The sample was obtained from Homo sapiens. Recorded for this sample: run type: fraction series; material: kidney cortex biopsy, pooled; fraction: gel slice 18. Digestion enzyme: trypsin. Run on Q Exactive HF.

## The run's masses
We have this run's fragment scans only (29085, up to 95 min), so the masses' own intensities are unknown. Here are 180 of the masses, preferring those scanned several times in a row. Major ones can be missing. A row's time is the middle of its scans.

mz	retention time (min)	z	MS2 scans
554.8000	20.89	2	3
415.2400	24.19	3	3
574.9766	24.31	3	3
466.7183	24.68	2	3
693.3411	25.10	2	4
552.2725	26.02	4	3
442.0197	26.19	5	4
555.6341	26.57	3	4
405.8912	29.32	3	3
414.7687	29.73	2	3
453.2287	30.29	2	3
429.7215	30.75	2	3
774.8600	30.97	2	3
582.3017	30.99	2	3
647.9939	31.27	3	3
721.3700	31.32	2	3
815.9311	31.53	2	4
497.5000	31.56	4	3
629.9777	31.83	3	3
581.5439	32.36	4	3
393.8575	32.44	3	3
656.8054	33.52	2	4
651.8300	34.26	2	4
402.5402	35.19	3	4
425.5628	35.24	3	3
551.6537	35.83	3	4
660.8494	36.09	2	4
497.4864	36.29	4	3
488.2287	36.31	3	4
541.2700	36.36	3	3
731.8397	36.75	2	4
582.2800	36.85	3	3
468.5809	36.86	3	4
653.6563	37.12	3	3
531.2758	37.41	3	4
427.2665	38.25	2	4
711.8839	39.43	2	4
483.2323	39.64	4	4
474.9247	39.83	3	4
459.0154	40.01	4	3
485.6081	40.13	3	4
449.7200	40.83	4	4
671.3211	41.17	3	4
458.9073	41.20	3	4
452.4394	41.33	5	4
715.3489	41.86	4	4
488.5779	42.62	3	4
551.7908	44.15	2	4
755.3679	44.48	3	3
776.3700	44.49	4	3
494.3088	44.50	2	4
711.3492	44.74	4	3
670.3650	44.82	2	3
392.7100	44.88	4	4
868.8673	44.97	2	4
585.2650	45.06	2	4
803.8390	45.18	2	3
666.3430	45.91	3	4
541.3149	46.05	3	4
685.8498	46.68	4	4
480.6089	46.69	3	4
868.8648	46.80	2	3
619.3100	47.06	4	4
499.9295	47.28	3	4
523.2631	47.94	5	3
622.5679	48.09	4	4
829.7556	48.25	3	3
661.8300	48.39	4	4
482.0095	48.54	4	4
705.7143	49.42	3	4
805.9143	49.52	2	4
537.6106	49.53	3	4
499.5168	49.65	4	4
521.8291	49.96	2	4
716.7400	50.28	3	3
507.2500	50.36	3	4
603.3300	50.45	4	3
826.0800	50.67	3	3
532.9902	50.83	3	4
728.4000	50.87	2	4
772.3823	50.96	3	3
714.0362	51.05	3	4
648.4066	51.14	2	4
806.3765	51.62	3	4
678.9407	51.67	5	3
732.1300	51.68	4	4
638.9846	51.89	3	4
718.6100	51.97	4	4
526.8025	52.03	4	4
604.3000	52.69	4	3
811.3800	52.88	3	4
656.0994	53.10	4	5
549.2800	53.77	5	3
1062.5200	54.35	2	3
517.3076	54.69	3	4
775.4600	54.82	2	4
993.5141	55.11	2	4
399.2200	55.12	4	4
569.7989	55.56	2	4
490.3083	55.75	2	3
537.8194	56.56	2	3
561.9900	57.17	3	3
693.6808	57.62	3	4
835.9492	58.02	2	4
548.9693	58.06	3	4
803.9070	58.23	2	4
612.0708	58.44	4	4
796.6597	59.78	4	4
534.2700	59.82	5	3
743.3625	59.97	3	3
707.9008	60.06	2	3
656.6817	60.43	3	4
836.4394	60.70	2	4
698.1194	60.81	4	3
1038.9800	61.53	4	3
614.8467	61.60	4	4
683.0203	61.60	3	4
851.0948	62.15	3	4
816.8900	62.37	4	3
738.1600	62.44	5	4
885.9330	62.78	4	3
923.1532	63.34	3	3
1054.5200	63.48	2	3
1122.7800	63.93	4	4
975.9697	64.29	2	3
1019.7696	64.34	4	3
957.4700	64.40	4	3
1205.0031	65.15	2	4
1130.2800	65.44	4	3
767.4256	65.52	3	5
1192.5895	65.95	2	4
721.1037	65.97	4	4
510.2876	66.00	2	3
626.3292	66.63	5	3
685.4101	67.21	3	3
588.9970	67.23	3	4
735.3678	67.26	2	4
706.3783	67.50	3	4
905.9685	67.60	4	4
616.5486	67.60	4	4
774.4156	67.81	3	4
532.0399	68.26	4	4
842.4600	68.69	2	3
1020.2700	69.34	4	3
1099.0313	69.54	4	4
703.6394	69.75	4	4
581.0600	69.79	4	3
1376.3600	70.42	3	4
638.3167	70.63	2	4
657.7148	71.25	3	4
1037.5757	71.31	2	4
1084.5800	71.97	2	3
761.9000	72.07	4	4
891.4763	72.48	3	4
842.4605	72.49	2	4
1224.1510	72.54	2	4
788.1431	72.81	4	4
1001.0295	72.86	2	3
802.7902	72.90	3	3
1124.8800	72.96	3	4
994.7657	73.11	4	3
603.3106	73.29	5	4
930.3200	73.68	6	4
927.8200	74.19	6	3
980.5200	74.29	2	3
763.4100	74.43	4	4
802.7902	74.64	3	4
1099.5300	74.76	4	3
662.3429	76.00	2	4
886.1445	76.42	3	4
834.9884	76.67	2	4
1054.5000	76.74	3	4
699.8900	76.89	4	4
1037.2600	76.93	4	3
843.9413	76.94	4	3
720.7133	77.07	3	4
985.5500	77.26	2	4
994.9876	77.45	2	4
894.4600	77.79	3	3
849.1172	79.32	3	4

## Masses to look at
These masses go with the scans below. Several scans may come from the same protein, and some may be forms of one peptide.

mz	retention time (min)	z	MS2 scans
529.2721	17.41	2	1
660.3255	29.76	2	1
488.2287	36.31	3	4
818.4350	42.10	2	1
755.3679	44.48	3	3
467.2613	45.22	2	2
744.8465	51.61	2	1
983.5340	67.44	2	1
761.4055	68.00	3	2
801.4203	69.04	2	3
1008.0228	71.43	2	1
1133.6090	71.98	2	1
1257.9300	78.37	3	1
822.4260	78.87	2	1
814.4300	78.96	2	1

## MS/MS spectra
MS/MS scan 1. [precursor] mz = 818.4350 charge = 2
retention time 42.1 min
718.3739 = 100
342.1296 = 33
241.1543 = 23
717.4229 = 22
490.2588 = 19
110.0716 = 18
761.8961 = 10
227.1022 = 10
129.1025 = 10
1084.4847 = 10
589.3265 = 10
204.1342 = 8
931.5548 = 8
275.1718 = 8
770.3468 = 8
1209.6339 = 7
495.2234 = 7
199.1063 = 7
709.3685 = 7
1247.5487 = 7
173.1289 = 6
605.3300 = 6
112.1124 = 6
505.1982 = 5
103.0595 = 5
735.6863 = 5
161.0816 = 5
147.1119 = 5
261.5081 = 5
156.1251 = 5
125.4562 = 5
Matched peaks:
  129.1025 y1-H2O
  147.1119 y1
  173.1289 a2
  199.1063 internal-PE-CO
  204.1342 y2
  227.1022 internal-PE
  275.1718 y3
  342.1296 internal-PED
  490.2588 y5
  589.3265 y6
  605.3300 y11++
  709.3685 y13-H2O++
  717.4229 y7
  718.3739 y13++
  761.8961 y14++
  931.5548 y9
  1209.6339 y11
ID: LSPEDYTLKVSQAGK (99%)
From: Cathepsin D (CTSD, P07339)

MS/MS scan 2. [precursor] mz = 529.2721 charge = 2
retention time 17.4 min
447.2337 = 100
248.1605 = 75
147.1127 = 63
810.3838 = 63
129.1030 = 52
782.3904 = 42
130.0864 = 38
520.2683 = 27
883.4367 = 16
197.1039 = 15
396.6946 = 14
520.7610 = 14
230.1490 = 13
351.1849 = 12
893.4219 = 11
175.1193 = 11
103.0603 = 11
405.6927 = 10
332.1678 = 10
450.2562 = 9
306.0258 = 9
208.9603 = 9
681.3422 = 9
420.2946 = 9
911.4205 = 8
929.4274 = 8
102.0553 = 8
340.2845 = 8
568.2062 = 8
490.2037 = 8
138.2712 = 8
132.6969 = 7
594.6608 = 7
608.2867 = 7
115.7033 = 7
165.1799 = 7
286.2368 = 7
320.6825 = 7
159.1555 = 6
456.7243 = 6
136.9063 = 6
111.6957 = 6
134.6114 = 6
Matched peaks:
  102.0553 immonium E
  129.1030 y1-H2O
  130.0864 y1-NH3
  147.1127 y1
  197.1039 b2-NH3
  230.1490 y2-H2O
  248.1605 y2
  332.1678 b7-H2O++
  351.1849 b3
  396.6946 b8-H2O++
  405.6927 b8++
  450.2562 b4
  520.2683 prec-H2O++
  520.7610 prec-NH3++
  608.2867 y6
  681.3422 b7
  782.3904 a8
  810.3838 b8
  893.4219 b9-H2O
ID: GRHVGSSETK (99%)
From: Pyrroline-5-carboxylate reductase 3 (PYCR3, Q53H96)

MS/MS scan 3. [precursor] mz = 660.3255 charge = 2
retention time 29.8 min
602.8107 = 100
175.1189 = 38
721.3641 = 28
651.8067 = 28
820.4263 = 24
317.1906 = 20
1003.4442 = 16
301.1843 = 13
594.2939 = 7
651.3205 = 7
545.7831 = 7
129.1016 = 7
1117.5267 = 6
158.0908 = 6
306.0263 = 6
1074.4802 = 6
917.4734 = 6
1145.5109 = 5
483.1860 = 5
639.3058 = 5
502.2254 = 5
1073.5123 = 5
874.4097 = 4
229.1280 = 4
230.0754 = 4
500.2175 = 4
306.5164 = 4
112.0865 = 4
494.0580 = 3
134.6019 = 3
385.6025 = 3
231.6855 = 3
Matched peaks:
  112.0865 immonium R-NH3
  158.0908 y1-NH3
  175.1189 y1
  229.1280 y2-NH3
  230.0754 b2
  317.1906 y3
  483.1860 b4-NH3
  500.2175 b4
  502.2254 b9++
  545.7831 y10++
  594.2939 y11-NH3++
  602.8107 y11++
  651.3205 prec-H2O++
  651.8067 prec-NH3++
  721.3641 y7
  820.4263 y8
  874.4097 b8
  1003.4442 b9
  1074.4802 b10
  1117.5267 a11
  1145.5109 b11
ID: DNNRVGFAEAAR (99%)
From: Cathepsin D (CTSD, P07339)

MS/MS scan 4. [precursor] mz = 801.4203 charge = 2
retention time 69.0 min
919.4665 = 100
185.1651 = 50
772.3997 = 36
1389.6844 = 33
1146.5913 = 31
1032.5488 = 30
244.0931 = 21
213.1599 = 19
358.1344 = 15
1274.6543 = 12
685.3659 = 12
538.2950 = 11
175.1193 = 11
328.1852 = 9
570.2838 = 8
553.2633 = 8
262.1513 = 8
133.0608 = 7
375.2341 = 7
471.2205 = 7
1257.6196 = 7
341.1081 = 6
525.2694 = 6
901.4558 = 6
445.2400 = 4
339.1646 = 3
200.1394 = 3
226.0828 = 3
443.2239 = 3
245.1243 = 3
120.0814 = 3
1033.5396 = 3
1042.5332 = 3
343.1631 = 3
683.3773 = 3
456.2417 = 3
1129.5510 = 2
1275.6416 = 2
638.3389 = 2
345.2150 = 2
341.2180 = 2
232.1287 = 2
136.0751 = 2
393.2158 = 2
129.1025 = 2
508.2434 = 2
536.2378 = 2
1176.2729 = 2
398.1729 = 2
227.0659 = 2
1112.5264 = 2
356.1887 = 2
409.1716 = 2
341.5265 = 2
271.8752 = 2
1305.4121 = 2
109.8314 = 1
Matched peaks:
  120.0814 immonium F
  136.0751 immonium Y
  175.1193 y1
  185.1651 a2
  213.1599 b2
  244.0931 internal-DQ
  245.1243 y2-NH3
  262.1513 y2
  328.1852 b3
  343.1631 internal-VDQ
  358.1344 internal-DQN
  375.2341 y3
  398.1729 internal-SFY
  456.2417 b4
  471.2205 internal-DQNI
  538.2950 y4
  553.2633 b5-NH3
  570.2838 b5
  683.3773 b6
  685.3659 y5
  772.3997 y6
  901.4558 y7-H2O
  919.4665 y7
  1032.5488 y8
  1129.5510 y9-NH3
  1146.5913 y9
  1257.6196 y10-NH3
  1274.6543 y10
  1389.6844 y11
ID: LVDQNIFSFYLSR (99%)
From: Cathepsin D (CTSD, P07339)

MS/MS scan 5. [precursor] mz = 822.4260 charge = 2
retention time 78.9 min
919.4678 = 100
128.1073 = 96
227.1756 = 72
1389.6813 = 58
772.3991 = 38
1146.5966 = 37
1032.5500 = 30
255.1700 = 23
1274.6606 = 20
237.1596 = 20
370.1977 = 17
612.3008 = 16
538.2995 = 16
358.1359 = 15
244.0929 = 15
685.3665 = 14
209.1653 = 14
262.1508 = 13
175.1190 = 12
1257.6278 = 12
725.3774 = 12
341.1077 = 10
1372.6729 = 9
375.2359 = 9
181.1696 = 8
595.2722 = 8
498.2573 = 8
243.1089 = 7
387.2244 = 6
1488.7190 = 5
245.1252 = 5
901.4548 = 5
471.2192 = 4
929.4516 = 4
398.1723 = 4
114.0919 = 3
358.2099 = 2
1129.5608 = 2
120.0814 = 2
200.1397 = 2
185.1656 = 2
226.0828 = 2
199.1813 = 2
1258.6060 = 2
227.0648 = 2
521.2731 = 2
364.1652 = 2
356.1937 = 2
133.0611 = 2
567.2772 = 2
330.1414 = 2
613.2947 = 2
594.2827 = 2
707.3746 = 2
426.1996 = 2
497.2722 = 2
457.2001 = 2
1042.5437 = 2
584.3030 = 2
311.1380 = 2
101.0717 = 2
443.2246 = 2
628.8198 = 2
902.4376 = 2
Against scan 4, this peptide measures about 42.01 Da heavier. Shared peaks include scan 4's y4, y5, y6, y7, y8, y9, y10 and y11. Shifted by that mass: that scan's b2 to 255.1700, b3 to 370.1977, b4 to 498.2573, b5 to 612.3008, b6 to 725.3774.
Matched peaks:
  101.0717 immonium Q
  120.0814 immonium F
  128.1073 a1
  175.1190 y1
  227.1756 a2
  237.1596 b2-H2O
  243.1089 internal-QN
  244.0929 internal-DQ
  245.1252 y2-NH3
  255.1700 b2
  262.1508 y2
  311.1380 internal-FY
  356.1937 internal-QNI
  358.1359 internal-DQN
  358.2099 y3-NH3
  370.1977 b3
  375.2359 y3
  398.1723 internal-SFY
  471.2192 internal-DQNI
  498.2573 b4
  521.2731 y4-NH3
  538.2995 y4
  584.3030 a5
  594.2827 b5-H2O
  595.2722 b5-NH3
  612.3008 b5
  628.8198 y10-H2O++
  685.3665 y5
  707.3746 b6-H2O
  725.3774 b6
  772.3991 y6
  901.4548 y7-H2O
  902.4376 y7-NH3
  919.4678 y7
  1032.5500 y8
  1129.5608 y9-NH3
  1146.5966 y9
  1257.6278 y10-NH3
  1274.6606 y10
  1389.6813 y11
ID: [Acetyl]-LVDQNIFSFYLSR (70%)
From: Cathepsin D (CTSD, P07339), if the peptide is right

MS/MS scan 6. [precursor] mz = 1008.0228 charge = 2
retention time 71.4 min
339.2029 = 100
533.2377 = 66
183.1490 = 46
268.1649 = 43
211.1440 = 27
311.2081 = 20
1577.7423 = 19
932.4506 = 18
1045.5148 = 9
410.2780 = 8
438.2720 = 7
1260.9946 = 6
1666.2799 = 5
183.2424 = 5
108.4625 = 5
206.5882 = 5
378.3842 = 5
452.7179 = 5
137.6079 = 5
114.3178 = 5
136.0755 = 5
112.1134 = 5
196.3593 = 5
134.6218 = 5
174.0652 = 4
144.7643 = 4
Matched peaks:
  136.0755 immonium Y
  183.1490 a2
  211.1440 b2
  268.1649 b3
  311.2081 a4
  339.2029 b4
  410.2780 a5
  438.2720 b5
  533.2377 y4
ID: [Delta:H(2)C(2)]-AIGAVPLIQGEYMIPC[Carbamidomethyl]EK (40%)
From: Cathepsin D (CTSD, P07339), if the peptide is right

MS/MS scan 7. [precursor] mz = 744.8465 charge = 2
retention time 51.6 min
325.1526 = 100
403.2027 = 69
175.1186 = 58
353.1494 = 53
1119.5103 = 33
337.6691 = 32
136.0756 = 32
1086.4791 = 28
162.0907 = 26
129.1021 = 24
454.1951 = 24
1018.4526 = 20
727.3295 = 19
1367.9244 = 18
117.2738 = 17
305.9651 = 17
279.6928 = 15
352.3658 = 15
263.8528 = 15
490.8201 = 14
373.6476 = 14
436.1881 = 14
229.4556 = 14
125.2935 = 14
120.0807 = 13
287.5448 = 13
Matched peaks:
  120.0807 immonium F
  136.0756 immonium Y
  162.0907 a1
  175.1186 y1
  325.1526 a2
  337.6691 y5++
  353.1494 b2
  403.2027 y3
  436.1881 b3-H2O
  454.1951 b3
  1086.4791 b8
  1119.5103 y9-NH3
ID: [Delta:H(2)C(2)]-YYTVFDRDNNR (85%)
From: Cathepsin D (CTSD, P07339)

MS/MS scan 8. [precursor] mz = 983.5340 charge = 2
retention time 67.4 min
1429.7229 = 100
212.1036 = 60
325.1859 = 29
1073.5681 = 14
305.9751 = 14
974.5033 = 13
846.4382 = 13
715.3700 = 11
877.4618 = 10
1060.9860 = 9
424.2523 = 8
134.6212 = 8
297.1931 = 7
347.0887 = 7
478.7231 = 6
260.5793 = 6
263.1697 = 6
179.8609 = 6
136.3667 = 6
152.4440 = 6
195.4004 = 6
Matched peaks:
  212.1036 internal-PN
  325.1859 internal-LPN
  424.2523 b4
  715.3700 y13++
  846.4382 y8
  877.4618 y16++
  974.5033 y9
  1073.5681 y10
  1429.7229 y13
ID: VLPNLPC[Carbamidomethyl]VVQEGAIVMAR (90%)
From: Pyrroline-5-carboxylate reductase 3 (PYCR3, Q53H96)

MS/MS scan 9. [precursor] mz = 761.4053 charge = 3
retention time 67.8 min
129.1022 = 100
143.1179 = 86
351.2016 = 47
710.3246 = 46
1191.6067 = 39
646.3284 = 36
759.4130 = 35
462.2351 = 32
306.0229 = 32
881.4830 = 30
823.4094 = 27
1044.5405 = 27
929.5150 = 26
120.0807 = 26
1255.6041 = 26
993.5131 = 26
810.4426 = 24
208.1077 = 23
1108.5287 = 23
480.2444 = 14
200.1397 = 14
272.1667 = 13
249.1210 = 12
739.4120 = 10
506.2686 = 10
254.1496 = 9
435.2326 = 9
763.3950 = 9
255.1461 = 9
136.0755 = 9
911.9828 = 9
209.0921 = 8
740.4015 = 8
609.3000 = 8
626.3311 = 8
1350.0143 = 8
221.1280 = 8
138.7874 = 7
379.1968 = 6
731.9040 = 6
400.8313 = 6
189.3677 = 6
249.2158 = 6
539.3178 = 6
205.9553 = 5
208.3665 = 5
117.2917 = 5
Matched peaks:
  120.0807 immonium F
  136.0755 immonium Y
  208.1077 b2-H2O
  209.0921 b2-NH3
  255.1461 a3
  272.1667 y2
  379.1968 b4-NH3
  435.2326 y3
  462.2351 internal-AKFD
  480.2444 b5-NH3
  506.2686 y4
  626.3311 b6-H2O
  646.3284 y6-CH4SO
  710.3246 y6
  739.4120 b7-H2O
  740.4015 b7-NH3
  759.4130 y7-CH4SO
  763.3950 y14++
  810.4426 b8-H2O
  823.4094 y7
  881.4830 b9-H2O
  929.5150 y9-CH4SO
  993.5131 y9
  1044.5405 y10-CH4SO
  1108.5287 y10
  1191.6067 y11-CH4SO
  1255.6041 y11
ID: QPGITFIAAKFDGILGM[Oxidation]AYPR (90%)
From: Cathepsin D (CTSD, P07339)

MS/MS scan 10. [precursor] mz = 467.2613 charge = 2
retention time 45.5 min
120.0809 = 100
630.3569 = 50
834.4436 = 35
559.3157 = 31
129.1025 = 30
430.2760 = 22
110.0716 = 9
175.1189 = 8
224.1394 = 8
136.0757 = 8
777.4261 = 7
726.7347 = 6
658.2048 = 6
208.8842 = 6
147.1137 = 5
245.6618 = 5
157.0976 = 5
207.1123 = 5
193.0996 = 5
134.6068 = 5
Matched peaks:
  120.0809 immonium F
  129.1025 a2
  157.0976 b2
  430.2760 y4
  559.3157 y5
  630.3569 y6
  777.4261 y7
  834.4436 y8
ID: VGFAEAARL (99%)
From: Cathepsin D (CTSD, P07339)

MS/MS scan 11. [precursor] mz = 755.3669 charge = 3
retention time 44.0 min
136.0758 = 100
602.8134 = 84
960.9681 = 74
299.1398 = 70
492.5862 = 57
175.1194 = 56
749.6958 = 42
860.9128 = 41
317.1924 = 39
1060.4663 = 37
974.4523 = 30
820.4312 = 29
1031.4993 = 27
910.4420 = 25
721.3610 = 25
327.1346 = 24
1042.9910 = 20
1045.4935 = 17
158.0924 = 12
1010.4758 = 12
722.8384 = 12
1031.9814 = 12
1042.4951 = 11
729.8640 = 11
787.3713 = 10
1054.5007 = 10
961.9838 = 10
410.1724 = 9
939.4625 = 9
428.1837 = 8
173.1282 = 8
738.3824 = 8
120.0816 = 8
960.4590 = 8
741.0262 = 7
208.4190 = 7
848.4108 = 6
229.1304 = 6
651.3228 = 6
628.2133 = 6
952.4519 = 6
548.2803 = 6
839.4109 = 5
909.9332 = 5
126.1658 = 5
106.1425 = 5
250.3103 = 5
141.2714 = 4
Compared with scan 3, the neutral mass is about 944.44 Da heavier. Recurring here: that scan's y1, y3, y7, y8 and y11++. Moved by the same mass, divided by the ion's charge: that scan's b9++ to 974.4523 (b16++ here).
Matched peaks:
  120.0816 immonium F
  136.0758 immonium Y
  158.0924 y1-NH3
  175.1194 y1
  229.1304 y2-NH3
  299.1398 a2
  317.1924 y3
  327.1346 b2
  410.1724 b3-H2O
  428.1837 b3
  602.8134 y11++
  651.3228 y12-H2O++
  721.3610 y7
  722.8384 b11++
  729.8640 y13-NH3++
  738.3824 y13++
  749.6958 prec-NH3+++
  787.3713 y14-NH3++
  820.4312 y8
  860.9128 y15-NH3++
  909.9332 b15++
  910.4420 y16-NH3++
  960.9681 y17-NH3++
  974.4523 b16++
  1042.4951 y18-NH3++
  1042.9910 y18-NH3++ isotope
  1045.4935 b18++
  1060.4663 b8
ID: YYTVFDRDNNRVGFAEAAR (99%)
From: Cathepsin D (CTSD, P07339)

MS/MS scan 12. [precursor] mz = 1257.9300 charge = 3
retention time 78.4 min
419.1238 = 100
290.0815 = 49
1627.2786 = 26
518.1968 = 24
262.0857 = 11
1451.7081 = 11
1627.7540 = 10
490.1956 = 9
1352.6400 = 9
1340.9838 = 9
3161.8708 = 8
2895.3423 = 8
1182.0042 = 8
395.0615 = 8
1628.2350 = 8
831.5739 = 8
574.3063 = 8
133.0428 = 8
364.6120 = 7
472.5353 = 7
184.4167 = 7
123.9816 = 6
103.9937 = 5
Matched peaks:
  133.0428 a1
  262.0857 a2
  290.0815 b2
  419.1238 b3
  490.1956 a4
  518.1968 b4
  1352.6400 y13
  1451.7081 y14
ID: C[Carbamidomethyl]EEVPEAYVDIHTGLSGSGVAFVC[Carbamidomethyl]AFSEALAEGAVK via the M+2 peak (60%)
From: Pyrroline-5-carboxylate reductase 3 (PYCR3, Q53H96), if the peptide is right

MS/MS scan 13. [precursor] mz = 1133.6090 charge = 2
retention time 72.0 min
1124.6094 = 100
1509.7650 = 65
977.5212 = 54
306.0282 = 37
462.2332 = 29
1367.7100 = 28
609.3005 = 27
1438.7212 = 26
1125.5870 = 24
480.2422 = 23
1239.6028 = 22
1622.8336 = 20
Matched peaks:
  462.2332 internal-AKFD
  480.2422 b5-NH3
  977.5212 y9
  1124.6094 prec-H2O++
  1239.6028 y11
  1367.7100 y12
  1509.7650 y14
ID: QPGITFIAAKFDGILGMAYPR (60%)
From: Cathepsin D (CTSD, P07339), if the peptide is right

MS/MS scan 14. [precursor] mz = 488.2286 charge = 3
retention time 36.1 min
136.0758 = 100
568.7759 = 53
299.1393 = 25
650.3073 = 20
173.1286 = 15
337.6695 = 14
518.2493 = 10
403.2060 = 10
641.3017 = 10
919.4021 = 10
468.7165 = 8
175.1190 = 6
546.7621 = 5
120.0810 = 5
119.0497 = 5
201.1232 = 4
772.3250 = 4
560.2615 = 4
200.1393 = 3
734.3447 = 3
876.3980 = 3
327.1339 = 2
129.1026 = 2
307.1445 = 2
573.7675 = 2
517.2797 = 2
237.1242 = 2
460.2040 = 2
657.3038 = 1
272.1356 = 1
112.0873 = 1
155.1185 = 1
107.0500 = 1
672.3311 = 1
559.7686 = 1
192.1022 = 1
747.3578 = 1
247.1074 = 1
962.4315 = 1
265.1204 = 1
Against scan 7, this peptide measures about 26.01 Da lighter. Recurring here: scan 7's y1, y3 and y5++. Moved by the same mass: that scan's b2 to 327.1339.
Matched peaks:
  112.0873 immonium R-NH3
  120.0810 immonium F
  136.0758 immonium Y
  173.1286 internal-TV-CO
  175.1190 y1
  201.1232 internal-TV
  237.1242 internal-YT-CO
  247.1074 internal-YT-H2O
  265.1204 internal-YT
  272.1356 y2-NH3
  299.1393 a2
  327.1339 b2
  337.6695 y5++
  403.2060 y3
  460.2040 y7-NH3++
  468.7165 y7++
  518.2493 y8++
  559.7686 y9-H2O++
  560.2615 y9-NH3++
  568.7759 y9++
  641.3017 y10-H2O++
  650.3073 y10++
  657.3038 y5-NH3
  919.4021 y7-NH3
ID: YYTVFDRDNNR (99%)
From: Cathepsin D (CTSD, P07339)

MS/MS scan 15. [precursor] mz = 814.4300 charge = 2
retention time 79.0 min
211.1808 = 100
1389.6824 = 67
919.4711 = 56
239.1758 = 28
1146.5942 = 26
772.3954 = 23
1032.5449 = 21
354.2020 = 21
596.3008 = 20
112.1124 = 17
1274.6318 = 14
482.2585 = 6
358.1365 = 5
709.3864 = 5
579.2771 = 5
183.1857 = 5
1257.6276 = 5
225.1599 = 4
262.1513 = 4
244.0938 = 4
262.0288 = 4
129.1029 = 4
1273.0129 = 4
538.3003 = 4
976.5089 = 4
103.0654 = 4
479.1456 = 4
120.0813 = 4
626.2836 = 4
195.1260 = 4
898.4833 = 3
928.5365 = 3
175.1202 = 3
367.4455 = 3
Relative to scan 4, this peptide measures about 26.02 Da heavier. Recurring here: scan 4's y2, y4, y6, y7, y8, y9, y10 and y11. Shifted by that mass: that scan's b2 to 239.1758, b3 to 354.2020, b4 to 482.2585, b5 to 596.3008, b6 to 709.3864.
Matched peaks:
  112.1124 a1
  120.0813 immonium F
  175.1202 y1
  211.1808 a2
  239.1758 b2
  244.0938 internal-DQ
  262.1513 y2
  354.2020 b3
  358.1365 internal-DQN
  482.2585 b4
  538.3003 y4
  579.2771 b5-NH3
  596.3008 b5
  709.3864 b6
  772.3954 y6
  919.4711 y7
  1032.5449 y8
  1146.5942 y9
  1257.6276 y10-NH3
  1274.6318 y10
  1389.6824 y11
ID: [Delta:H(2)C(2)]-LVDQNIFSFYLSR (75%)
From: Cathepsin D (CTSD, P07339), if the peptide is right

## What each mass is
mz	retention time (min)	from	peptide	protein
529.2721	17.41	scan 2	GRHVGSSETK	PYCR3
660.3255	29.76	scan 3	DNNRVGFAEAAR	CTSD
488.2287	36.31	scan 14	YYTVFDRDNNR	CTSD
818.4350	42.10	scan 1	LSPEDYTLKVSQAGK	CTSD
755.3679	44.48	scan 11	YYTVFDRDNNRVGFAEAAR	CTSD
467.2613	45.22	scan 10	VGFAEAARL	CTSD
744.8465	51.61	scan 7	[Delta:H(2)C(2)]-YYTVFDRDNNR	CTSD
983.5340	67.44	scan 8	VLPNLPC[Carbamidomethyl]VVQEGAIVMAR	PYCR3
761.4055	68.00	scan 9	QPGITFIAAKFDGILGM[Oxidation]AYPR	CTSD
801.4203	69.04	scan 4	LVDQNIFSFYLSR	CTSD
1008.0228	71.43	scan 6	[Delta:H(2)C(2)]-AIGAVPLIQGEYMIPC[Carbamidomethyl]EK (only a guess)	CTSD, if the peptide is right
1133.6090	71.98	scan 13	QPGITFIAAKFDGILGMAYPR (uncertain)	CTSD, if the peptide is right
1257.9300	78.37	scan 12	C[Carbamidomethyl]EEVPEAYVDIHTGLSGSGVAFVC[Carbamidomethyl]AFSEALAEGAVK via the M+2 peak (uncertain)	PYCR3, if the peptide is right
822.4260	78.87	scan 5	[Acetyl]-LVDQNIFSFYLSR (uncertain)	CTSD, if the peptide is right
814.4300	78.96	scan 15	[Delta:H(2)C(2)]-LVDQNIFSFYLSR (uncertain)	CTSD, if the peptide is right

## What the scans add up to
- Scans 1, 3, 4, 7, 9, 10, 11 and 14: 7 peptides of Cathepsin D (CTSD, P07339). These scans cover residues 185-205, 223-235, 349-363 and 393-412 of its 412 residues. Scans 5, 6, 13 and 15 may belong here too.
- Scans 2 and 8: 2 peptides of Pyrroline-5-carboxylate reductase 3 (PYCR3, Q53H96). These scans cover residues 123-150 of its 274 residues. Scan 12 may belong here too.